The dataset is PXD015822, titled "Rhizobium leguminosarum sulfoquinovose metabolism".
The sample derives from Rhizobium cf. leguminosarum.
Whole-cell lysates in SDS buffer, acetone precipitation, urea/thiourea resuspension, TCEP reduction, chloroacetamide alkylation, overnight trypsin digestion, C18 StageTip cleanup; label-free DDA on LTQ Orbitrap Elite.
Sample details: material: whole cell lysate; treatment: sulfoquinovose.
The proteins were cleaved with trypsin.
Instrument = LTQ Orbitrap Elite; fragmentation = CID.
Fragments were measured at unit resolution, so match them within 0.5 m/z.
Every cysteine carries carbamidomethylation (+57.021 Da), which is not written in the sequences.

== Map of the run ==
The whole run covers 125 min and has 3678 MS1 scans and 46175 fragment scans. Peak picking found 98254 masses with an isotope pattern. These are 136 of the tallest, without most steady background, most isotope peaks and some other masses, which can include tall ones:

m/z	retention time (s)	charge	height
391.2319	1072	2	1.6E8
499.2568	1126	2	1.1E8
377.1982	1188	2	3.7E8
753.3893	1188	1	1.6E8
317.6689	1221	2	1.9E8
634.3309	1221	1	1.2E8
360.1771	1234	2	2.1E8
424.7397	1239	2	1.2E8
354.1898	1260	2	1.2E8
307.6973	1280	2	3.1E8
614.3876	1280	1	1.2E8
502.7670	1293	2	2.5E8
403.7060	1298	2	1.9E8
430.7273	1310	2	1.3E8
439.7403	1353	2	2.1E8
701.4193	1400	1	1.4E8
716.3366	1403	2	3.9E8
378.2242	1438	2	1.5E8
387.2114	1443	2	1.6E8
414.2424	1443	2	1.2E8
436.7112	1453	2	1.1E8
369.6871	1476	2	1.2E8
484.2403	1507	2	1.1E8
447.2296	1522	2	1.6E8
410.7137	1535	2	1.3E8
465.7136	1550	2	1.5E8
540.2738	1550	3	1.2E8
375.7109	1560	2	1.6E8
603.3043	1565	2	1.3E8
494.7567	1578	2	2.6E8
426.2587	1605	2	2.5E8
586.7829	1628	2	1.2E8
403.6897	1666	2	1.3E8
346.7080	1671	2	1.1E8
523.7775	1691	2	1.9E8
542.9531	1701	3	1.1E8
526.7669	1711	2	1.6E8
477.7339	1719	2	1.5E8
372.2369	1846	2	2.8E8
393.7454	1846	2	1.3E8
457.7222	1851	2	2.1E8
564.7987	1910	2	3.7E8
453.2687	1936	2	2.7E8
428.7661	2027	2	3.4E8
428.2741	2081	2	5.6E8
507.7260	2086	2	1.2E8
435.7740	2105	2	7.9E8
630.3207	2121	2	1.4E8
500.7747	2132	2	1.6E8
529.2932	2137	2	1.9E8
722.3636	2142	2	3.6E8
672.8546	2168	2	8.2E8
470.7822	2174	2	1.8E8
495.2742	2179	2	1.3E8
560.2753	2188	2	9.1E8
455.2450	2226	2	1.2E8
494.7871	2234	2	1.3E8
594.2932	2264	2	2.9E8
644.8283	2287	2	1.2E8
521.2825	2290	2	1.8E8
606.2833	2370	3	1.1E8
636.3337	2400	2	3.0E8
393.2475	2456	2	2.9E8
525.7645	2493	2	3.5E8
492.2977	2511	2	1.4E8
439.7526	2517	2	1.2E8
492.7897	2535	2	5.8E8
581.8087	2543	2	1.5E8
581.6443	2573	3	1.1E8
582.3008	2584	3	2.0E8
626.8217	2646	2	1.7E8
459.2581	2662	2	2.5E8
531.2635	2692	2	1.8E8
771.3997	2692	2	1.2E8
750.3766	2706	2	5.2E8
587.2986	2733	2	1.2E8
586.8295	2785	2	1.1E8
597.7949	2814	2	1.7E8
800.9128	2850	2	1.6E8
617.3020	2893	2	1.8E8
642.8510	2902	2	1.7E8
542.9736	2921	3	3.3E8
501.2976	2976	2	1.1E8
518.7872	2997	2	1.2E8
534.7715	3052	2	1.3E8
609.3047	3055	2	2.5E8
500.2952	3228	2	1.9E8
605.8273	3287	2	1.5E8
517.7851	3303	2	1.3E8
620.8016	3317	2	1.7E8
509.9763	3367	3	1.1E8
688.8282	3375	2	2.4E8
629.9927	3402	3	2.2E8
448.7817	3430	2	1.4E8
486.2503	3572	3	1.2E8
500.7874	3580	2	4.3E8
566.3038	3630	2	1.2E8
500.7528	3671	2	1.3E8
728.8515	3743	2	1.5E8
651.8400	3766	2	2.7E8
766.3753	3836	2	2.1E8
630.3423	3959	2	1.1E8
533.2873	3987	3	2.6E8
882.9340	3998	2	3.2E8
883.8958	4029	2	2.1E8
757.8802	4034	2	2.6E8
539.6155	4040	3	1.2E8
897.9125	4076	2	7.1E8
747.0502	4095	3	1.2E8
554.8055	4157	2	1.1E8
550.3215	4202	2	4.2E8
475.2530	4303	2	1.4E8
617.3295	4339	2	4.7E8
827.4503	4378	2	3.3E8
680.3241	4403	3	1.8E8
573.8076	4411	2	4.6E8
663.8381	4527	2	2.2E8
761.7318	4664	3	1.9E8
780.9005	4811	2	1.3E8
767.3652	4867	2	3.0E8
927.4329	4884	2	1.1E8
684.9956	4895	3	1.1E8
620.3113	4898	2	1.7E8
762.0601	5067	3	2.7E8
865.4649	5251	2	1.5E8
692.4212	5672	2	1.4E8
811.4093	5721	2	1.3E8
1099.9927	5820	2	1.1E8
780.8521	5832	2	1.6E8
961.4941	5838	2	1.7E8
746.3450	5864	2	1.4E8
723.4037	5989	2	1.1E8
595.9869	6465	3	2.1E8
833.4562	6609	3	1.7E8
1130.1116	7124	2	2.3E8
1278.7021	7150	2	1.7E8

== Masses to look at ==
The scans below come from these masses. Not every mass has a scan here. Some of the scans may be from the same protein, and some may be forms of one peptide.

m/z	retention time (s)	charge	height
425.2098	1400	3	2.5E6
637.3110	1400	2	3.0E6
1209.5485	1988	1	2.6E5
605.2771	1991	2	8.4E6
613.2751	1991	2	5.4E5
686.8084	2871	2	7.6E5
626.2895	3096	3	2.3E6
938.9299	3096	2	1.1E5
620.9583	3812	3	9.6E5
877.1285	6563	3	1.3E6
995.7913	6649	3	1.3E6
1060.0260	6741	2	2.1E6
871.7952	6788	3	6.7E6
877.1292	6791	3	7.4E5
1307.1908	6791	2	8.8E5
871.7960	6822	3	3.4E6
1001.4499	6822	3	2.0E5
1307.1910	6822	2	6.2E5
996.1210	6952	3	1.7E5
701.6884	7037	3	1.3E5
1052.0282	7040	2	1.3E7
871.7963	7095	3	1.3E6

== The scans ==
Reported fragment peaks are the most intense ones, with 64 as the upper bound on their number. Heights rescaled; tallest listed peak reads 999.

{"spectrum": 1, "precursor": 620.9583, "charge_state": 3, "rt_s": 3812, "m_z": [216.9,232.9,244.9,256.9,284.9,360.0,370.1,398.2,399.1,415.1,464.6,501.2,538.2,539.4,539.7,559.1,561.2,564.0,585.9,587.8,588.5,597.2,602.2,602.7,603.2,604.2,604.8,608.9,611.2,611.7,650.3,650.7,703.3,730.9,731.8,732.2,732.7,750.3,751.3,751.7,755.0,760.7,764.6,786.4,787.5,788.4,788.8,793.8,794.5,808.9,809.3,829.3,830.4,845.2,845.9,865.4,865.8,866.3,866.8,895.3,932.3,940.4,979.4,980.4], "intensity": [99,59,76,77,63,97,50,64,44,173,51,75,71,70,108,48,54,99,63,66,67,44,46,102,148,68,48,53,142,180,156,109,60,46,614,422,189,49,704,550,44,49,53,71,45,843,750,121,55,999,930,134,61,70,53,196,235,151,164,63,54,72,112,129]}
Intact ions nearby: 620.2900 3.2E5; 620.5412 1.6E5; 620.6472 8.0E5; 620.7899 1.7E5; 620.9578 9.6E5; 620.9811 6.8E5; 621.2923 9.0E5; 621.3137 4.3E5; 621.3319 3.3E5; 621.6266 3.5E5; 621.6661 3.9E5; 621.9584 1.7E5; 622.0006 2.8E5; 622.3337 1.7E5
Peptide candidates:
1) MLDPMVVGEEHYDVAR 0.99
From: ATP synthase subunit beta (atpD, A0A7Y2W7B3, Rhizobium laguerreae)
Matched peaks: b3 = 360.0 | y9++ = 538.2 | y14+++ = 539.7 | y10++ = 587.8 | y13++ = 751.3 | b7 = 786.4 | b7 iso1 = 787.5 | y14++ = 809.3 | y15++ = 865.8

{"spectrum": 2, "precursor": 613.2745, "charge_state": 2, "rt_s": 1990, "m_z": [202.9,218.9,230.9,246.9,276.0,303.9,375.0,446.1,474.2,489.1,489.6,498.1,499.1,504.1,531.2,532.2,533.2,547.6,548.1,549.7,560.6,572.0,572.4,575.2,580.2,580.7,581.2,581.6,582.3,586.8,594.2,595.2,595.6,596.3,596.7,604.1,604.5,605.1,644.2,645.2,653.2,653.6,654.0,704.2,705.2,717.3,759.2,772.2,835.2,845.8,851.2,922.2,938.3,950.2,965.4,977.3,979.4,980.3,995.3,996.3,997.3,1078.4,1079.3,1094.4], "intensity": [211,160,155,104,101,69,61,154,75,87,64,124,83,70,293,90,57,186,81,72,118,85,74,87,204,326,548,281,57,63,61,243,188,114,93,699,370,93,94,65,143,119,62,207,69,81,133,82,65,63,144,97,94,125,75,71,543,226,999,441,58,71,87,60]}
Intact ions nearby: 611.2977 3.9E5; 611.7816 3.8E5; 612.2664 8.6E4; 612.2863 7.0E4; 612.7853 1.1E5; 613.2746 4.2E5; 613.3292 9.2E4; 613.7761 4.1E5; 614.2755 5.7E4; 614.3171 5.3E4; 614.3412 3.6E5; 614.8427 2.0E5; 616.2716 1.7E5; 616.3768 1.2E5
Peptide candidates:
1) MVGSM[+15.9949]EEAVEK 0.95
From: ATP synthase subunit beta (atpD, A0A7Y2W7B3, Rhizobium laguerreae)
Matched peaks: b2 = 230.9 | y2 = 276.0 | y4 = 446.1 | y9++ = 498.1 | b5-H2O = 504.1 | y10++ = 547.6 | y5 = 575.2 | precursor-H2O++ = 604.1 | y6 = 704.2 | y6 iso1 = 705.2 | y7 or b8 = 851.2 | y8 = 938.3 | b9 = 950.2 | y9-H2O = 977.3 | y9 = 995.3 | y9 iso1 = 996.3 | b10 = 1079.3 | y10 = 1094.4

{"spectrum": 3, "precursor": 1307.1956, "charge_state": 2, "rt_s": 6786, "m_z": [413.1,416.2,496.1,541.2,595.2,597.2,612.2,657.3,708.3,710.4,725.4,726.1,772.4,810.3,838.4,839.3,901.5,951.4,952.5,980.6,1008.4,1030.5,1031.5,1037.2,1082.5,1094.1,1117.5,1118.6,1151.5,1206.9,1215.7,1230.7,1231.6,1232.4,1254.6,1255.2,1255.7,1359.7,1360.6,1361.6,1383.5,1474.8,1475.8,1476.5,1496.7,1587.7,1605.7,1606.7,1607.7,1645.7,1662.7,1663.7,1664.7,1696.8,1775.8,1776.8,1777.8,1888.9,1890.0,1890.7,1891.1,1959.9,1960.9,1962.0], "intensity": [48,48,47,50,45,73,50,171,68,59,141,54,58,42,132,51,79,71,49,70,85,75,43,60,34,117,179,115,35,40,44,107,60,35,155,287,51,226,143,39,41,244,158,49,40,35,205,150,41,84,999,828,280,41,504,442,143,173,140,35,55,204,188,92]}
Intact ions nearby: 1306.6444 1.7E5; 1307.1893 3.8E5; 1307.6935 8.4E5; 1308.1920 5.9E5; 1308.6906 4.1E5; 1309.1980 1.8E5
Peptide candidates:
1) ALQDIIAILGMDELSEEDKIAVAR 0.99
From: ATP synthase subunit beta (atpD, A0A7Y2W7B3, Rhizobium laguerreae)
Matched peaks: y4 = 416.2 | b5 = 541.2 | y6 = 657.3 | b7-NH3 = 708.3 | b7 = 725.4 | y7 = 772.4 | b8 = 838.4 | b8 iso1 = 839.3 | y8 = 901.5 | b9 = 951.4 | b9 iso1 = 952.5 | b10 = 1008.4 | y9 = 1030.5 | y9 iso1 = 1031.5 | y19++ = 1037.2 | y10 = 1117.5 | y10 iso1 = 1118.6 | y11 = 1230.7 | y11 iso1 = 1231.6 | b12 = 1254.6 | y12 = 1359.7 | y12 iso1 = 1360.6 | b13 = 1383.5 | y13 = 1474.8 | y13 iso1 = 1475.8 | b14 = 1496.7 | y14-H2O = 1587.7 | y14 = 1605.7 | y14 iso1 = 1606.7 | y15-NH3 = 1645.7 | y15 = 1662.7 | y15 iso1 = 1663.7 | y16 = 1775.8 | y16 iso1 = 1776.8 | y17 = 1888.9 | y17 iso1 = 1890.0 | y18 = 1959.9 | y18 iso1 = 1960.9

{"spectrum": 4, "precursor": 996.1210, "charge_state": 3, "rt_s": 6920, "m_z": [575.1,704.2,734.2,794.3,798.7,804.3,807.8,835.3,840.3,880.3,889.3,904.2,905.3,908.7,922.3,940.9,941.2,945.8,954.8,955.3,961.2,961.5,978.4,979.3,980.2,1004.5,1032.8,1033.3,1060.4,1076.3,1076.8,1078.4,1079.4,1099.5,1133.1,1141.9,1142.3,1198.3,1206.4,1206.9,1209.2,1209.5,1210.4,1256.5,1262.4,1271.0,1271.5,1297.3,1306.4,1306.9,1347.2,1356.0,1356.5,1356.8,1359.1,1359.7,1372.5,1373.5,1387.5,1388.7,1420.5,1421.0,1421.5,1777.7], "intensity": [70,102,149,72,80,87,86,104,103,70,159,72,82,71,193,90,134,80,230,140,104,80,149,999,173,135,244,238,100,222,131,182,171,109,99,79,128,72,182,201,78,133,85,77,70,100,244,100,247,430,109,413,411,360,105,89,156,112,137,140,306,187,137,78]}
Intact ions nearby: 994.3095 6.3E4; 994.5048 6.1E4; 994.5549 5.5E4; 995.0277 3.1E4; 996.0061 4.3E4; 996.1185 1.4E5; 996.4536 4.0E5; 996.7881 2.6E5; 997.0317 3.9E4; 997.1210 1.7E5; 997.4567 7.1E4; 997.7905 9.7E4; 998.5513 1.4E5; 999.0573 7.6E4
Peptide candidates:
1) GLVN[+0.9840]GEYDHLPEAAFYMVGSMEEAVEK 0.60
2) none of these 0.40
From: ATP synthase subunit beta (atpD, A0A7Y2W7B3, Rhizobium laguerreae), if the peptide is right
Matched peaks: y5 = 575.1 | y6 = 704.2 | b7 or b14++ = 734.2 | b15++ = 807.8 | y7 = 835.3 | b16-H2O++ = 880.3 | b16++ = 889.3 | y8-H2O = 904.2 | y8-NH3 = 905.3 | y8 = 922.3 | b17-H2O++ = 945.8 | b17++ = 954.8 | y9 = 979.3 | y9 iso1 = 980.2 | b18++ = 1004.5 | b19++ = 1032.8 | y10-H2O or y19-H2O++ = 1060.4 | b20++ = 1076.3 | y10 = 1078.4 | b10 = 1099.5 | b21-H2O++ = 1133.1 | b21++ = 1142.3 | b22++ = 1206.9 | y11 = 1209.5 | y11 iso1 = 1210.4 | b23++ = 1271.5 | b24++ = 1306.9 | b25-H2O++ = 1347.2 | b25++ = 1356.0 | y24++ = 1359.1 | y12 = 1372.5 | y12 iso1 = 1373.5 | b26++ = 1420.5 | b16 = 1777.7

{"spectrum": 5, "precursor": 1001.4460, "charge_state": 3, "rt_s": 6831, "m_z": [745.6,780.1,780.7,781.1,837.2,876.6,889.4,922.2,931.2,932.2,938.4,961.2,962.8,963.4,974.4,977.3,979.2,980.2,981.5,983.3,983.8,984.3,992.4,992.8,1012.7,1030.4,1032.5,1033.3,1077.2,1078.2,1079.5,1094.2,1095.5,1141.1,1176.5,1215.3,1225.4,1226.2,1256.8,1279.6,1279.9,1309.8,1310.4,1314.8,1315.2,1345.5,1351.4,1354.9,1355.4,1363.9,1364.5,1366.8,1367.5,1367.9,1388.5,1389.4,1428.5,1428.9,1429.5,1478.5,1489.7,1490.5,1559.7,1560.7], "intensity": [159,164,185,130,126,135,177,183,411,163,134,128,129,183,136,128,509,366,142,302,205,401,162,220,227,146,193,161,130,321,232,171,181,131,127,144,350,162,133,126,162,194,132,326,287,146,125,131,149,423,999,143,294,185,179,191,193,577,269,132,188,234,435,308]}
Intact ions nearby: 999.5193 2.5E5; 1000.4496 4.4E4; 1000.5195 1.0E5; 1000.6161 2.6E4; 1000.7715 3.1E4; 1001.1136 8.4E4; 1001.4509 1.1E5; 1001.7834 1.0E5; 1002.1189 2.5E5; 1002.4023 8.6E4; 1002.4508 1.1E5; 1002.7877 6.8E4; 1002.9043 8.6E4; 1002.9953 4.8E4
Peptide candidates:
1) GLVN[+0.9840]GEYDHLPEAAFYM[+15.9949]VGSMEEAVEK 0.55
2) none of these 0.45
From: ATP synthase subunit beta (atpD, A0A7Y2W7B3, Rhizobium laguerreae), if the peptide is right
Matched peaks: b16++ = 889.4 | y8 = 922.2 | b17++ = 962.8 | y9 = 979.2 | y9 iso1 = 980.2 | b18++ = 1012.7 | y19++ = 1077.2 | y10 = 1078.2 | y11 = 1225.4 | y11 iso1 = 1226.2 | y23++ = 1309.8 | b24++ = 1314.8 | b25++ = 1364.5 | y24++ = 1366.8 | y12 = 1388.5 | y12 iso1 = 1389.4 | b26++ = 1428.9

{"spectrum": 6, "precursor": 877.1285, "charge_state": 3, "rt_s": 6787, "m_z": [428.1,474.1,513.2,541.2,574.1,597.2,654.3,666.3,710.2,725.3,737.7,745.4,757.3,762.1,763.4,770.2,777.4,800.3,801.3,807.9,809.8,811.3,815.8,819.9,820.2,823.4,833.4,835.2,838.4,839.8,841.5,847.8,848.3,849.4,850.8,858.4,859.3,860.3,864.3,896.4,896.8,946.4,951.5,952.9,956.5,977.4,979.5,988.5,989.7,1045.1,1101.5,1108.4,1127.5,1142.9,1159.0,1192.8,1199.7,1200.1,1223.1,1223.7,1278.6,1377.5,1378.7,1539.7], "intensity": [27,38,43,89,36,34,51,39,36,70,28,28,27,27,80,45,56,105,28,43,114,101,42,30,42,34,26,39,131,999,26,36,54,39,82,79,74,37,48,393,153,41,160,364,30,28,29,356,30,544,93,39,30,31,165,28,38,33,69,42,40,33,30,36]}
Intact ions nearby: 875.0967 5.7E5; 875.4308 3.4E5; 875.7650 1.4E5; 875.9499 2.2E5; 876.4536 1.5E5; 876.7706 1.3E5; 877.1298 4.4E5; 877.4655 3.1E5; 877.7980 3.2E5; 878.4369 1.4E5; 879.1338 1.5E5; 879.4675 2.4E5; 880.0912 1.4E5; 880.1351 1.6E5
Against scan 3, this peptide measures about 15.99 Da heavier. Shared peaks include that scan's b5, b8 and b9. Shifted by that mass, divided by the ion's charge: that scan's y19++ to 1045.1.
Peptide candidates:
1) ALQDIIAILGM[+15.9949]DELSEEDKIAVAR 0.99
From: ATP synthase subunit beta (atpD, A0A7Y2W7B3, Rhizobium laguerreae)
Matched peaks: b4 = 428.1 | b5 = 541.2 | b6 = 654.3 | b15++ = 800.3 | y22-H2O+++ = 809.8 | y14++ = 811.3 | b8 = 838.4 | y15++ = 839.8 | y16++ = 896.4 | b9 = 951.5 | y17++ = 952.9 | y18++ = 988.5 | y19++ = 1045.1 | y20++ = 1101.5 | y21++ = 1159.0 | b22++ = 1192.8 | y22++ = 1223.1

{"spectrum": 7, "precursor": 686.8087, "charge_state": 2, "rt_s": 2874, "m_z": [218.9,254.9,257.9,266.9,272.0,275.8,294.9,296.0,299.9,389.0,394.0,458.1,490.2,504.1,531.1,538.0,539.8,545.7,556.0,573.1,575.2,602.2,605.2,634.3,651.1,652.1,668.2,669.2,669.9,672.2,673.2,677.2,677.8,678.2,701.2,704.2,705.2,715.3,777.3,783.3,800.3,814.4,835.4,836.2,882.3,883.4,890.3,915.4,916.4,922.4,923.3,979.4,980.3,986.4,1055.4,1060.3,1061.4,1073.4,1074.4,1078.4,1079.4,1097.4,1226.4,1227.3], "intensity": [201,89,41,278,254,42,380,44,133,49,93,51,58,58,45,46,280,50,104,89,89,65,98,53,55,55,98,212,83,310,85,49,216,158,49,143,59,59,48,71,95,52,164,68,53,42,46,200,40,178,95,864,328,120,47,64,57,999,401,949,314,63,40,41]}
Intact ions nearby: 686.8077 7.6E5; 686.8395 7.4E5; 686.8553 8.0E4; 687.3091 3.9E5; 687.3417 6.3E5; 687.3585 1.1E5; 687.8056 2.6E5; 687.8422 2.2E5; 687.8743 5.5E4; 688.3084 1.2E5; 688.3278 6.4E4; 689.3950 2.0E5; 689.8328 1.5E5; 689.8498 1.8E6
Relative to scan 2, this peptide measures about 147.07 Da heavier. Recurring here: that scan's y5 and y6. Shifted by that mass: scan 2's b9 to 1097.4 (b10 here), b10 to 1226.4 (b11 here).
Peptide candidates:
1) YMVGSMEEAVEK 0.99
From: ATP synthase subunit beta (atpD, A0A7Y2W7B3, Rhizobium laguerreae)
Matched peaks: a2 = 266.9 | b2 = 294.9 | b3 = 394.0 | y9++ = 490.2 | b5 = 538.0 | y10++ = 539.8 | y5 = 575.2 | y11++ = 605.2 | b6-H2O = 651.1 | b6 = 669.2 | precursor-H2O++ = 677.8 | y6 = 704.2 | y6 iso1 = 705.2 | y7 = 835.4 | y7 iso1 = 836.2 | y8 = 922.4 | y8 iso1 = 923.3 | y9 = 979.4 | y9 iso1 = 980.3 | y10 = 1078.4 | y10 iso1 = 1079.4 | b10 = 1097.4 | b11 = 1226.4

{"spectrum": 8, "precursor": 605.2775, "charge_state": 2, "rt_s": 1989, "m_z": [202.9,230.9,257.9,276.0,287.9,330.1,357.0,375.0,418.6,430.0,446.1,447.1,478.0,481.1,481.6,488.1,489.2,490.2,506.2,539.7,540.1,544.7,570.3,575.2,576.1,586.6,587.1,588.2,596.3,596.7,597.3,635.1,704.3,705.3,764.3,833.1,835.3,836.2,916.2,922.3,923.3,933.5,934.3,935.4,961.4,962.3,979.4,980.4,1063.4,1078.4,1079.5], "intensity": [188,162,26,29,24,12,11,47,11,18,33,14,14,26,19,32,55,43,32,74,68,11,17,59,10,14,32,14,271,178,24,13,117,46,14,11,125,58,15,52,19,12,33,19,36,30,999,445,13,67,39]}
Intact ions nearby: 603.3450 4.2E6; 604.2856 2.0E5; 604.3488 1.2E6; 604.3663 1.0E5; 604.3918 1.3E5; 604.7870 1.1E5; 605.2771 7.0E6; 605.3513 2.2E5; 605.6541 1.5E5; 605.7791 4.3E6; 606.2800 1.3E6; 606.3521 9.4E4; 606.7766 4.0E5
Against scan 2, this peptide measures about 15.99 Da lighter. Shared peaks include scan 2's b2, y2, y4, y5 and y6. Shifted by that mass: that scan's b9 to 934.3, b10 to 1063.4, y8 to 922.3, y9 to 979.4, y10 to 1078.4.
Peptide candidates:
1) MVGSMEEAVEK 0.99
From: ATP synthase subunit beta (atpD, A0A7Y2W7B3, Rhizobium laguerreae)
Matched peaks: a2 = 202.9 | b2 = 230.9 | y2 = 276.0 | b4 = 375.0 | y4 = 446.1 | y4 iso1 = 447.1 | y9-H2O++ = 481.1 | b5-H2O = 488.1 | b5 = 506.2 | y10++ = 539.7 | y5 = 575.2 | y5 iso1 = 576.1 | precursor-H2O++ = 596.3 | b6 = 635.1 | y6 = 704.3 | y6 iso1 = 705.3 | b7 = 764.3 | y7 = 835.3 | y7 iso1 = 836.2 | y8 = 922.3 | y8 iso1 = 923.3 | b9 = 934.3 | b9 iso1 = 935.4 | y9-H2O = 961.4 | y9 = 979.4 | y9 iso1 = 980.4 | b10 = 1063.4 | y10 = 1078.4 | y10 iso1 = 1079.5

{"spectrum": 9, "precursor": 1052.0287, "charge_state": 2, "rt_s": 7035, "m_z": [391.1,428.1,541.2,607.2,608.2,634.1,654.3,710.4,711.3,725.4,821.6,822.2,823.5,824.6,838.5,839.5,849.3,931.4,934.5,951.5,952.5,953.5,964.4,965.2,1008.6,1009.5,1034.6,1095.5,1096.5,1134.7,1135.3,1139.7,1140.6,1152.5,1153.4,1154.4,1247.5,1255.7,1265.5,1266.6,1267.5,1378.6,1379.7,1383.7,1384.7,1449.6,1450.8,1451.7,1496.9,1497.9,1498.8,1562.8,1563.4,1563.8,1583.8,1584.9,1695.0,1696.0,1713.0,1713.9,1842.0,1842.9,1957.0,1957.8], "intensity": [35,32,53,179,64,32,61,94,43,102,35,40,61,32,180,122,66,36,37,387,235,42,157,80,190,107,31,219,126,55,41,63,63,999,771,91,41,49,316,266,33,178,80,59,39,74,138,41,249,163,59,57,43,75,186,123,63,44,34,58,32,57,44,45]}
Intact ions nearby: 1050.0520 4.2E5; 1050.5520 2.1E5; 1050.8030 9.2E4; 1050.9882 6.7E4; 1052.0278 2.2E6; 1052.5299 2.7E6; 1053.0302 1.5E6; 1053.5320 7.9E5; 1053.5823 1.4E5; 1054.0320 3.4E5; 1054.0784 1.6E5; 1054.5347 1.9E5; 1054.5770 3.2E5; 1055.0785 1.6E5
Compared with scan 3, the neutral mass is about 510.33 Da lighter. Recurring here: scan 3's b5, b7, b8, b9, b10, b13 and b14. Moved by the same mass: scan 3's y8 to 391.1 (y3 here), y10 to 607.2 (y5 here), y12 to 849.3 (y7 here), y13 to 964.4 (y8 here), y14 to 1095.5 (y9 here).
Peptide candidates:
1) ALQDIIAILGMDELSEEDK 0.99
From: ATP synthase subunit beta (atpD, A0A7Y2W7B3, Rhizobium laguerreae)
Matched peaks: y3 = 391.1 | b4 = 428.1 | b5 = 541.2 | y5 = 607.2 | y5 iso1 = 608.2 | b6 = 654.3 | b7 = 725.4 | b8-NH3 = 821.6 | b8 = 838.5 | b8 iso1 = 839.5 | y7 = 849.3 | b9-NH3 = 934.5 | b9 = 951.5 | b9 iso1 = 952.5 | y8 = 964.4 | y8 iso1 = 965.2 | b10 = 1008.6 | b10 iso1 = 1009.5 | y9 = 1095.5 | y9 iso1 = 1096.5 | b11 = 1139.7 | y10 = 1152.5 | y10 iso1 = 1153.4 | y11-H2O = 1247.5 | y11 = 1265.5 | y11 iso1 = 1266.6 | y12 = 1378.6 | y12 iso1 = 1379.7 | b13 = 1383.7 | b13 iso1 = 1384.7 | y13 = 1449.6 | b14 = 1496.9 | b14 iso1 = 1497.9 | y14 = 1562.8 | b15 = 1583.8 | b15 iso1 = 1584.9 | b16-H2O = 1695.0 | b16 = 1713.0 | b17 = 1842.0 | b18 = 1957.0

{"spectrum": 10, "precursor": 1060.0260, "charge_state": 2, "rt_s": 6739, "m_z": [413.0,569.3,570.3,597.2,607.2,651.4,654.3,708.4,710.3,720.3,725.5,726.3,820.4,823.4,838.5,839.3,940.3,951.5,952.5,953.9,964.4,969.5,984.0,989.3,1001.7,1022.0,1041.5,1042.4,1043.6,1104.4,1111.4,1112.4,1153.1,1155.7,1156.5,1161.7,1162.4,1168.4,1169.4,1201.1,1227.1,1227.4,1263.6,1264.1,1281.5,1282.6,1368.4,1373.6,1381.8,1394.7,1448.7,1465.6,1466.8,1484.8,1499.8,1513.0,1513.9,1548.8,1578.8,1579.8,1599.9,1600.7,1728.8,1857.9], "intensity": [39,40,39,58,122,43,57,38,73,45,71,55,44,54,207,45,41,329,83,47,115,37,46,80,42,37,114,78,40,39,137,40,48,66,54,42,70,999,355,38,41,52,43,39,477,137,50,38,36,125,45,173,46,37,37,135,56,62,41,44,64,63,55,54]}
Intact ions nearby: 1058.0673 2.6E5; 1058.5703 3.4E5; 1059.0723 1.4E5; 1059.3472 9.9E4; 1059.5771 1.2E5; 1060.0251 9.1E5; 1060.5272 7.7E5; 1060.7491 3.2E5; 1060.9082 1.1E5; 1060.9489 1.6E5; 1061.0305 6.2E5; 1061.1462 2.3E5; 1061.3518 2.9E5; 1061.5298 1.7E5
Relative to scan 9, this peptide measures about 15.99 Da heavier. The peaks in common include scan 9's b6, b7, b8, b9, y5 and y8. Moved by the same mass: scan 9's b11 to 1155.7, b14 to 1513.0, b15 to 1599.9, b16 to 1728.8, b17 to 1857.9.
Peptide candidates:
1) ALQDIIAILGM[+15.9949]DELSEEDK 0.99
From: ATP synthase subunit beta (atpD, A0A7Y2W7B3, Rhizobium laguerreae)
Matched peaks: y5 = 607.2 | b6 = 654.3 | b7-NH3 = 708.4 | y6 = 720.3 | b7 = 725.5 | b8-H2O = 820.4 | b8 = 838.5 | b8 iso1 = 839.3 | b9 = 951.5 | b9 iso1 = 952.5 | y8 = 964.4 | y9 = 1111.4 | y9 iso1 = 1112.4 | b11 = 1155.7 | y10 = 1168.4 | y10 iso1 = 1169.4 | y11-H2O = 1263.6 | y11 = 1281.5 | y11 iso1 = 1282.6 | b13-H2O = 1381.8 | y12 = 1394.7 | y13-NH3 = 1448.7 | y13 = 1465.6 | y13 iso1 = 1466.8 | a14 = 1484.8 | b14 = 1513.0 | b14 iso1 = 1513.9 | y14 = 1578.8 | y14 iso1 = 1579.8 | b15 = 1599.9 | b15 iso1 = 1600.7 | b16 = 1728.8 | b17 = 1857.9

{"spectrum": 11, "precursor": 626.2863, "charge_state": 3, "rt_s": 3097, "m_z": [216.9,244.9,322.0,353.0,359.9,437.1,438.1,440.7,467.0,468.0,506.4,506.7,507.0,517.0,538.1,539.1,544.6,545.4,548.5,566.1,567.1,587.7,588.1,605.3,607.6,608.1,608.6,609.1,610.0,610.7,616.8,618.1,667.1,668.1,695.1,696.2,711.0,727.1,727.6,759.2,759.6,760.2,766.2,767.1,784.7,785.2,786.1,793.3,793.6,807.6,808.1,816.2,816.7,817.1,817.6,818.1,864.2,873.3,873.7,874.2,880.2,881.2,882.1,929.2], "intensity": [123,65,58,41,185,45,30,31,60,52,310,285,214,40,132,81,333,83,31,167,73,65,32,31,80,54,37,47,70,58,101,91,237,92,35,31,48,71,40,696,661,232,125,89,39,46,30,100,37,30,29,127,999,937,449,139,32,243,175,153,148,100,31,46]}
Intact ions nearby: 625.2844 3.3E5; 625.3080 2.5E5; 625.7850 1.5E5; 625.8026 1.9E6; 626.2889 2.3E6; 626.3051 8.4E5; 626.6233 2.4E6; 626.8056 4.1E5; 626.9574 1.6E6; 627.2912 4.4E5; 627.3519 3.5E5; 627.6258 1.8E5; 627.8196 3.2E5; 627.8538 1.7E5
Compared with scan 1, the neutral mass is about 15.98 Da heavier. The peaks in common include that scan's y9++. Shifted by that mass, divided by the ion's charge: that scan's y13++ to 759.2, y14++ to 817.1.
Peptide candidates:
1) MLDPM[+15.9949]VVGEEHYDVAR 0.90
From: ATP synthase subunit beta (atpD, A0A7Y2W7B3, Rhizobium laguerreae)
Matched peaks: y13+++ = 506.7 | y9++ = 538.1 | y5-H2O = 605.3 | y12++ = 711.0 | y13++ = 759.2 | b14++ = 816.2 | y14++ = 817.1 | y15++ = 873.3

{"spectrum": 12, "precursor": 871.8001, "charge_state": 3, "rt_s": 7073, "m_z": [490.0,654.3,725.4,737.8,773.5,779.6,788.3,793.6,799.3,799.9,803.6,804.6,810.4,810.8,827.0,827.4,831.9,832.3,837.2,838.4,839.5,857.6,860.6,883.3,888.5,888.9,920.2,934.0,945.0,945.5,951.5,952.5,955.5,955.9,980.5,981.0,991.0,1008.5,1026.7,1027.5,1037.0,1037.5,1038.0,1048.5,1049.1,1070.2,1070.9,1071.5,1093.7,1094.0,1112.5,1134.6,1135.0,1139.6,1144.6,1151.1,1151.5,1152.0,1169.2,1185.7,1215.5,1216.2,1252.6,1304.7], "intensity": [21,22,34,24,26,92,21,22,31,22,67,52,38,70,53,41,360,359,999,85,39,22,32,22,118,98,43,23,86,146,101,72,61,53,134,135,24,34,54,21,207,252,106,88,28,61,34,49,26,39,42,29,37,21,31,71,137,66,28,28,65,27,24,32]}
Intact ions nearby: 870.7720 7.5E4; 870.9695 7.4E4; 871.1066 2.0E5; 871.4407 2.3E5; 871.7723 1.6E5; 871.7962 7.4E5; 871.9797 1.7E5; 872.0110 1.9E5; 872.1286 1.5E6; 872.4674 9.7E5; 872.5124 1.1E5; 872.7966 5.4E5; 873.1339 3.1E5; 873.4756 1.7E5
Same neutral mass as scan 3, at another charge, but 5 min later. Recurring here: that scan's b7, b9, b10 and y19++.
Peptide candidates:
1) ALQDIIAILGMDELSEEDKIAVAR 0.90
From: ATP synthase subunit beta (atpD, A0A7Y2W7B3, Rhizobium laguerreae)
Matched peaks: b7 = 725.4 | y14++ = 803.6 | y15++ = 831.9 | y16++ = 888.5 | y17++ = 945.0 | b9 = 951.5 | b9 iso1 = 952.5 | y18++ = 981.0 | b10 = 1008.5 | y19++ = 1037.5 | y20++ = 1093.7 | b11 = 1139.6 | y21++ = 1151.5

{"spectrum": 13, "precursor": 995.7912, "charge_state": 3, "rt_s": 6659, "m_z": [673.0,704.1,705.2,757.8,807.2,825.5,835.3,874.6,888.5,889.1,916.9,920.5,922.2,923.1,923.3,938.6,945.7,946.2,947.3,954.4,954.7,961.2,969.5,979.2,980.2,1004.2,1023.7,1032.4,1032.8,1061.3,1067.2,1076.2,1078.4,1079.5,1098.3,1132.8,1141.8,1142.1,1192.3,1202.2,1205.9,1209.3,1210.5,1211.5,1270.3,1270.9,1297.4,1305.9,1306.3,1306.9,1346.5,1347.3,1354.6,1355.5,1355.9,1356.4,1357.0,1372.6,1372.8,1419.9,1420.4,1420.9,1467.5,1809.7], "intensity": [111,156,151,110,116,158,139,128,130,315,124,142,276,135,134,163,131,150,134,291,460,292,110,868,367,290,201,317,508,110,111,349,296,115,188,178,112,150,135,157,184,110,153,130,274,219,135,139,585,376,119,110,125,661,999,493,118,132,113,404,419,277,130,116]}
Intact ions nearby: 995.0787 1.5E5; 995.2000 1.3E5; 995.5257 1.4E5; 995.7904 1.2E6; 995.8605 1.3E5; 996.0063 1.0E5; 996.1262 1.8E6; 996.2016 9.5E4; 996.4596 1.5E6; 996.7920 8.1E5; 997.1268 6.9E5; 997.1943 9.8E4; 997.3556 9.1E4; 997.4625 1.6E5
Against scan 7, this peptide measures about 1612.75 Da heavier. Shared peaks include scan 7's y6, y7, y8, y9 and y10.
Peptide candidates:
1) GLVNGEYDHLPEAAFYMVGSMEEAVEK 0.99
From: ATP synthase subunit beta (atpD, A0A7Y2W7B3, Rhizobium laguerreae)
Matched peaks: y6 = 704.1 | b15++ = 807.2 | y7 = 835.3 | b16++ = 889.1 | y8 = 922.2 | y8 iso1 = 923.1 | b17++ = 954.7 | y9-H2O = 961.2 | y9 = 979.2 | y9 iso1 = 980.2 | b18++ = 1004.2 | b19++ = 1032.8 | b20++ = 1076.2 | y10 = 1078.4 | y10 iso1 = 1079.5 | b10 = 1098.3 | b21++ = 1141.8 | y11-NH3 = 1192.3 | b22++ = 1205.9 | y11 = 1209.3 | b23++ = 1270.3 | b24++ = 1306.3 | b25-H2O++ = 1346.5 | b25++ = 1355.9 | y12 = 1372.6 | b26++ = 1420.4

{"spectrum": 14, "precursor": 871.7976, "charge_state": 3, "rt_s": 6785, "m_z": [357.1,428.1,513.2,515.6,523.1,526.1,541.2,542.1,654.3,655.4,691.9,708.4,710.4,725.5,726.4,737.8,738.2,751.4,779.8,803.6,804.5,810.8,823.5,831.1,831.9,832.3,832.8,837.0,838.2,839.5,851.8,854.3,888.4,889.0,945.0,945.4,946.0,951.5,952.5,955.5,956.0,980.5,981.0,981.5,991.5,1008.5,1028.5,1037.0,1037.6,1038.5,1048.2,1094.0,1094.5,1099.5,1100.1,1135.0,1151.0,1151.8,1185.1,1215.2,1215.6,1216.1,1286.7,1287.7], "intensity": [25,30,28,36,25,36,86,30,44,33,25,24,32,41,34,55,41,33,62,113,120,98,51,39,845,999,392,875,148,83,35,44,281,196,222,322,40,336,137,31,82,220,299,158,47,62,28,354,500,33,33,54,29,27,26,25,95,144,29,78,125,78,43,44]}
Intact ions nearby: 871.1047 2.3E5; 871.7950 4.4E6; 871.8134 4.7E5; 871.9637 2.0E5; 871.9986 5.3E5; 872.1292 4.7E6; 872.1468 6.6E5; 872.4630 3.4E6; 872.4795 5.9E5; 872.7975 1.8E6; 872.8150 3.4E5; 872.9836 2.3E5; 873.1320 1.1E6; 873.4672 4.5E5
The same neutral mass as scan 3, at another charge and at about the same time. Shared peaks include that scan's b5, b7, b9, b10 and y19++.
Peptide candidates:
1) ALQDIIAILGMDELSEEDKIAVAR 0.99
From: ATP synthase subunit beta (atpD, A0A7Y2W7B3, Rhizobium laguerreae)
Matched peaks: b4 = 428.1 | b5 = 541.2 | b5 iso1 = 542.1 | b6 = 654.3 | b7 = 725.5 | y13++ = 737.8 | y14++ = 803.6 | y22-H2O+++ = 804.5 | y15++ = 832.3 | y16++ = 888.4 | y17++ = 945.4 | b9 = 951.5 | b9 iso1 = 952.5 | y18++ = 981.0 | b10-NH3 = 991.5 | b10 = 1008.5 | y19++ = 1037.0 | b21++ = 1135.0 | y21++ = 1151.0 | y22++ = 1215.6

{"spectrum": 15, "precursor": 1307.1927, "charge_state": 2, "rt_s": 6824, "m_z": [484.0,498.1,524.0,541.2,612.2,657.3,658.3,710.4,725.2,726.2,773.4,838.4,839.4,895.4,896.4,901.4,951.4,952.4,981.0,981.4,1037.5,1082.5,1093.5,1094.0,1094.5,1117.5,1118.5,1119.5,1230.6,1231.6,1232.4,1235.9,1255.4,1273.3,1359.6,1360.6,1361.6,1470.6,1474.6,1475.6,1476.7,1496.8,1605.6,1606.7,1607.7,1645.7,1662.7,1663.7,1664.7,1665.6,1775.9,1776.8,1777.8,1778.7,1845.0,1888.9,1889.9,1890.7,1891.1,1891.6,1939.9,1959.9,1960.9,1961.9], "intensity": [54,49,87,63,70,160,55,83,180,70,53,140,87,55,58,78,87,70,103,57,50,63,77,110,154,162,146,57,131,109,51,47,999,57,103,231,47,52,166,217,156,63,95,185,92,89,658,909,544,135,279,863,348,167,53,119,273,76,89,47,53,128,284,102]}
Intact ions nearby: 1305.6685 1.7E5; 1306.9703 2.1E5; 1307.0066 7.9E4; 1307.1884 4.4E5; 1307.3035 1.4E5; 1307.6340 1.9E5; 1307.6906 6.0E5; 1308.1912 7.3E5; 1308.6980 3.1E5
Same neutral mass as scan 14, at another charge. Recurring here: that scan's b5, b7, b9 and y18++.
Peptide candidates:
1) ALQDIIAILGMDELSEEDKIAVAR 0.99
From: ATP synthase subunit beta (atpD, A0A7Y2W7B3, Rhizobium laguerreae)
Matched peaks: b5 = 541.2 | y6 = 657.3 | y6 iso1 = 658.3 | b7 = 725.2 | b7 iso1 = 726.2 | b8 = 838.4 | b8 iso1 = 839.4 | y8 = 901.4 | b9 = 951.4 | y18++ = 981.0 | y20++ = 1093.5 | y10 = 1117.5 | y11 = 1230.6 | y11 iso1 = 1231.6 | y12 = 1359.6 | y13 = 1474.6 | b14 = 1496.8 | y14 = 1605.6 | y15-NH3 = 1645.7 | y15 = 1662.7 | y16 = 1775.9 | y17 = 1888.9 | b18-NH3 = 1939.9 | y18 = 1959.9

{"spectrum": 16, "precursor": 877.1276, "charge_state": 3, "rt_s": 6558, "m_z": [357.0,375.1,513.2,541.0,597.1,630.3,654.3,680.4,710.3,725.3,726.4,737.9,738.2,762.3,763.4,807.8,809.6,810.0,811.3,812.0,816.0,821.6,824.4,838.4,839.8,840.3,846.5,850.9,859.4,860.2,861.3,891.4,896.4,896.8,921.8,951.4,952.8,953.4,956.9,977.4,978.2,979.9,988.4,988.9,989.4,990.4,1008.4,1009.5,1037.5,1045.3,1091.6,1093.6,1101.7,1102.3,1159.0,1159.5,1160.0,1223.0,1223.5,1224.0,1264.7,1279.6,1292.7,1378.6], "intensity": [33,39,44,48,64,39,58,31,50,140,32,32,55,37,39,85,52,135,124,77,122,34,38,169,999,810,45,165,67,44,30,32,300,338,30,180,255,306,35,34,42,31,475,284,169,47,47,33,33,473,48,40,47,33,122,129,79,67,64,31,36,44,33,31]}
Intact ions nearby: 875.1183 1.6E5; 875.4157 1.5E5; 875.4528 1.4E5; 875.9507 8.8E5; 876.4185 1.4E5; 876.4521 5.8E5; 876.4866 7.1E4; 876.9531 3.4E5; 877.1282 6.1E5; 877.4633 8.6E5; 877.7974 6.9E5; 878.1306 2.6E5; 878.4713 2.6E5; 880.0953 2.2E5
The same precursor as scan 6, but 4 min earlier. Recurring here: scan 6's y15++, y16++, y17++, y18++, y19++, y20++, y21++ and y22++.
Peptide candidates:
1) ALQDIIAILGM[+15.9949]DELSEEDKIAVAR 0.99
From: ATP synthase subunit beta (atpD, A0A7Y2W7B3, Rhizobium laguerreae)
Matched peaks: b6 = 654.3 | y12++ = 680.4 | b7 = 725.3 | b7 iso1 = 726.4 | y13++ = 737.9 | y22-H2O+++ or y22-NH3+++ = 810.0 | y14++ = 811.3 | y22+++ = 816.0 | b8 = 838.4 | y15++ = 839.8 | y16++ = 896.8 | b9 = 951.4 | y17++ = 953.4 | y18++ = 988.4 | b10 = 1008.4 | b10 iso1 = 1009.5 | y19++ = 1045.3 | y20++ = 1101.7 | y21++ = 1159.5 | y22++ = 1223.0 | y23++ = 1279.6

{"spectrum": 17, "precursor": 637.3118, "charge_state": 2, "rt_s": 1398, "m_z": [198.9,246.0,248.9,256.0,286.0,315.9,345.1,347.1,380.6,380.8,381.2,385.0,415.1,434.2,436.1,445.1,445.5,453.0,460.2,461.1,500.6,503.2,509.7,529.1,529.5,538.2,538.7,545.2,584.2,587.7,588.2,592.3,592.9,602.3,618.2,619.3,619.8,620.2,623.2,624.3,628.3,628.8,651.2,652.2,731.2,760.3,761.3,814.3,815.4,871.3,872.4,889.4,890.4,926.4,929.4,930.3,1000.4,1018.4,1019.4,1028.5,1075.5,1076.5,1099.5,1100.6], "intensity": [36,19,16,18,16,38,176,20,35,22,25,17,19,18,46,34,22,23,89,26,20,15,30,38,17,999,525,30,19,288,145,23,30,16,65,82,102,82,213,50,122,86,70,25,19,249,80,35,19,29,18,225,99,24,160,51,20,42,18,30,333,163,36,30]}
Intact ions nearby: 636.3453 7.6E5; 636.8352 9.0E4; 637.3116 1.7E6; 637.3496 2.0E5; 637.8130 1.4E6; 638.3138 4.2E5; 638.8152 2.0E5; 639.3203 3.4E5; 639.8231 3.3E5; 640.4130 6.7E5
Peptide candidates:
1) VVGEEHYDVAR 0.99
From: ATP synthase subunit beta (atpD, A0A7Y2W7B3, Rhizobium laguerreae)
Matched peaks: y3 = 345.1 | y6++ = 380.6 | y7++ = 445.1 | y4 = 460.2 | y4 iso1 = 461.1 | y8++ = 509.7 | y9++ = 538.2 | y10++ = 587.7 | y5 = 623.2 | y5 iso1 = 624.3 | precursor-H2O++ = 628.3 | b6 = 651.2 | b6 iso1 = 652.2 | y6 = 760.3 | y6 iso1 = 761.3 | b7 = 814.3 | b7 iso1 = 815.4 | y7-H2O = 871.3 | y7-H2O iso1 = 872.4 | y7 = 889.4 | y7 iso1 = 890.4 | b8 = 929.4 | b8 iso1 = 930.3 | y8 = 1018.4 | y8 iso1 = 1019.4 | b9 = 1028.5 | y9 = 1075.5 | y9 iso1 = 1076.5 | b10 = 1099.5 | b10 iso1 = 1100.6

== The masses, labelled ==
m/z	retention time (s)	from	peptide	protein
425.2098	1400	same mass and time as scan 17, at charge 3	VVGEEHYDVAR	atpD
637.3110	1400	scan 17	VVGEEHYDVAR	atpD
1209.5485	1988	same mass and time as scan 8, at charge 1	MVGSMEEAVEK	atpD
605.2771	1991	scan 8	MVGSMEEAVEK	atpD
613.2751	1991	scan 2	MVGSM[+15.9949]EEAVEK	atpD
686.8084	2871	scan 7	YMVGSMEEAVEK	atpD
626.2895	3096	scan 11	MLDPM[+15.9949]VVGEEHYDVAR	atpD
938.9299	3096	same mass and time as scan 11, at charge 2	MLDPM[+15.9949]VVGEEHYDVAR	atpD
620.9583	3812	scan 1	MLDPMVVGEEHYDVAR	atpD
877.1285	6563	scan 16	ALQDIIAILGM[+15.9949]DELSEEDKIAVAR	atpD
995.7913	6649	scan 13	GLVNGEYDHLPEAAFYMVGSMEEAVEK	atpD
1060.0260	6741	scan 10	ALQDIIAILGM[+15.9949]DELSEEDK	atpD
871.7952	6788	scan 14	ALQDIIAILGMDELSEEDKIAVAR	atpD
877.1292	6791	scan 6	ALQDIIAILGM[+15.9949]DELSEEDKIAVAR	atpD
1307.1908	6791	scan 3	ALQDIIAILGMDELSEEDKIAVAR	atpD
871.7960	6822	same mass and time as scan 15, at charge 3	ALQDIIAILGMDELSEEDKIAVAR	atpD
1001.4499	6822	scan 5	GLVN[+0.9840]GEYDHLPEAAFYM[+15.9949]VGSMEEAVEK (uncertain)	atpD, if the peptide is right
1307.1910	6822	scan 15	ALQDIIAILGMDELSEEDKIAVAR	atpD
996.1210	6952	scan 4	GLVN[+0.9840]GEYDHLPEAAFYMVGSMEEAVEK (uncertain)	atpD, if the peptide is right
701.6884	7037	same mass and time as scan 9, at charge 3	ALQDIIAILGMDELSEEDK	atpD
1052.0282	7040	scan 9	ALQDIIAILGMDELSEEDK	atpD
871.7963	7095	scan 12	ALQDIIAILGMDELSEEDKIAVAR	atpD

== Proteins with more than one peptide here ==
- Scans 1, 2, 3, 6, 7, 8, 9, 10, 11, 12, 13, 14, 15, 16 and 17: 7 peptides of ATP synthase subunit beta (atpD, A0A7Y2W7B3, Rhizobium laguerreae). These scans cover residues 359-374, 385-408 and 445-471 of its 478 residues. Scans 4 and 5 may belong here too.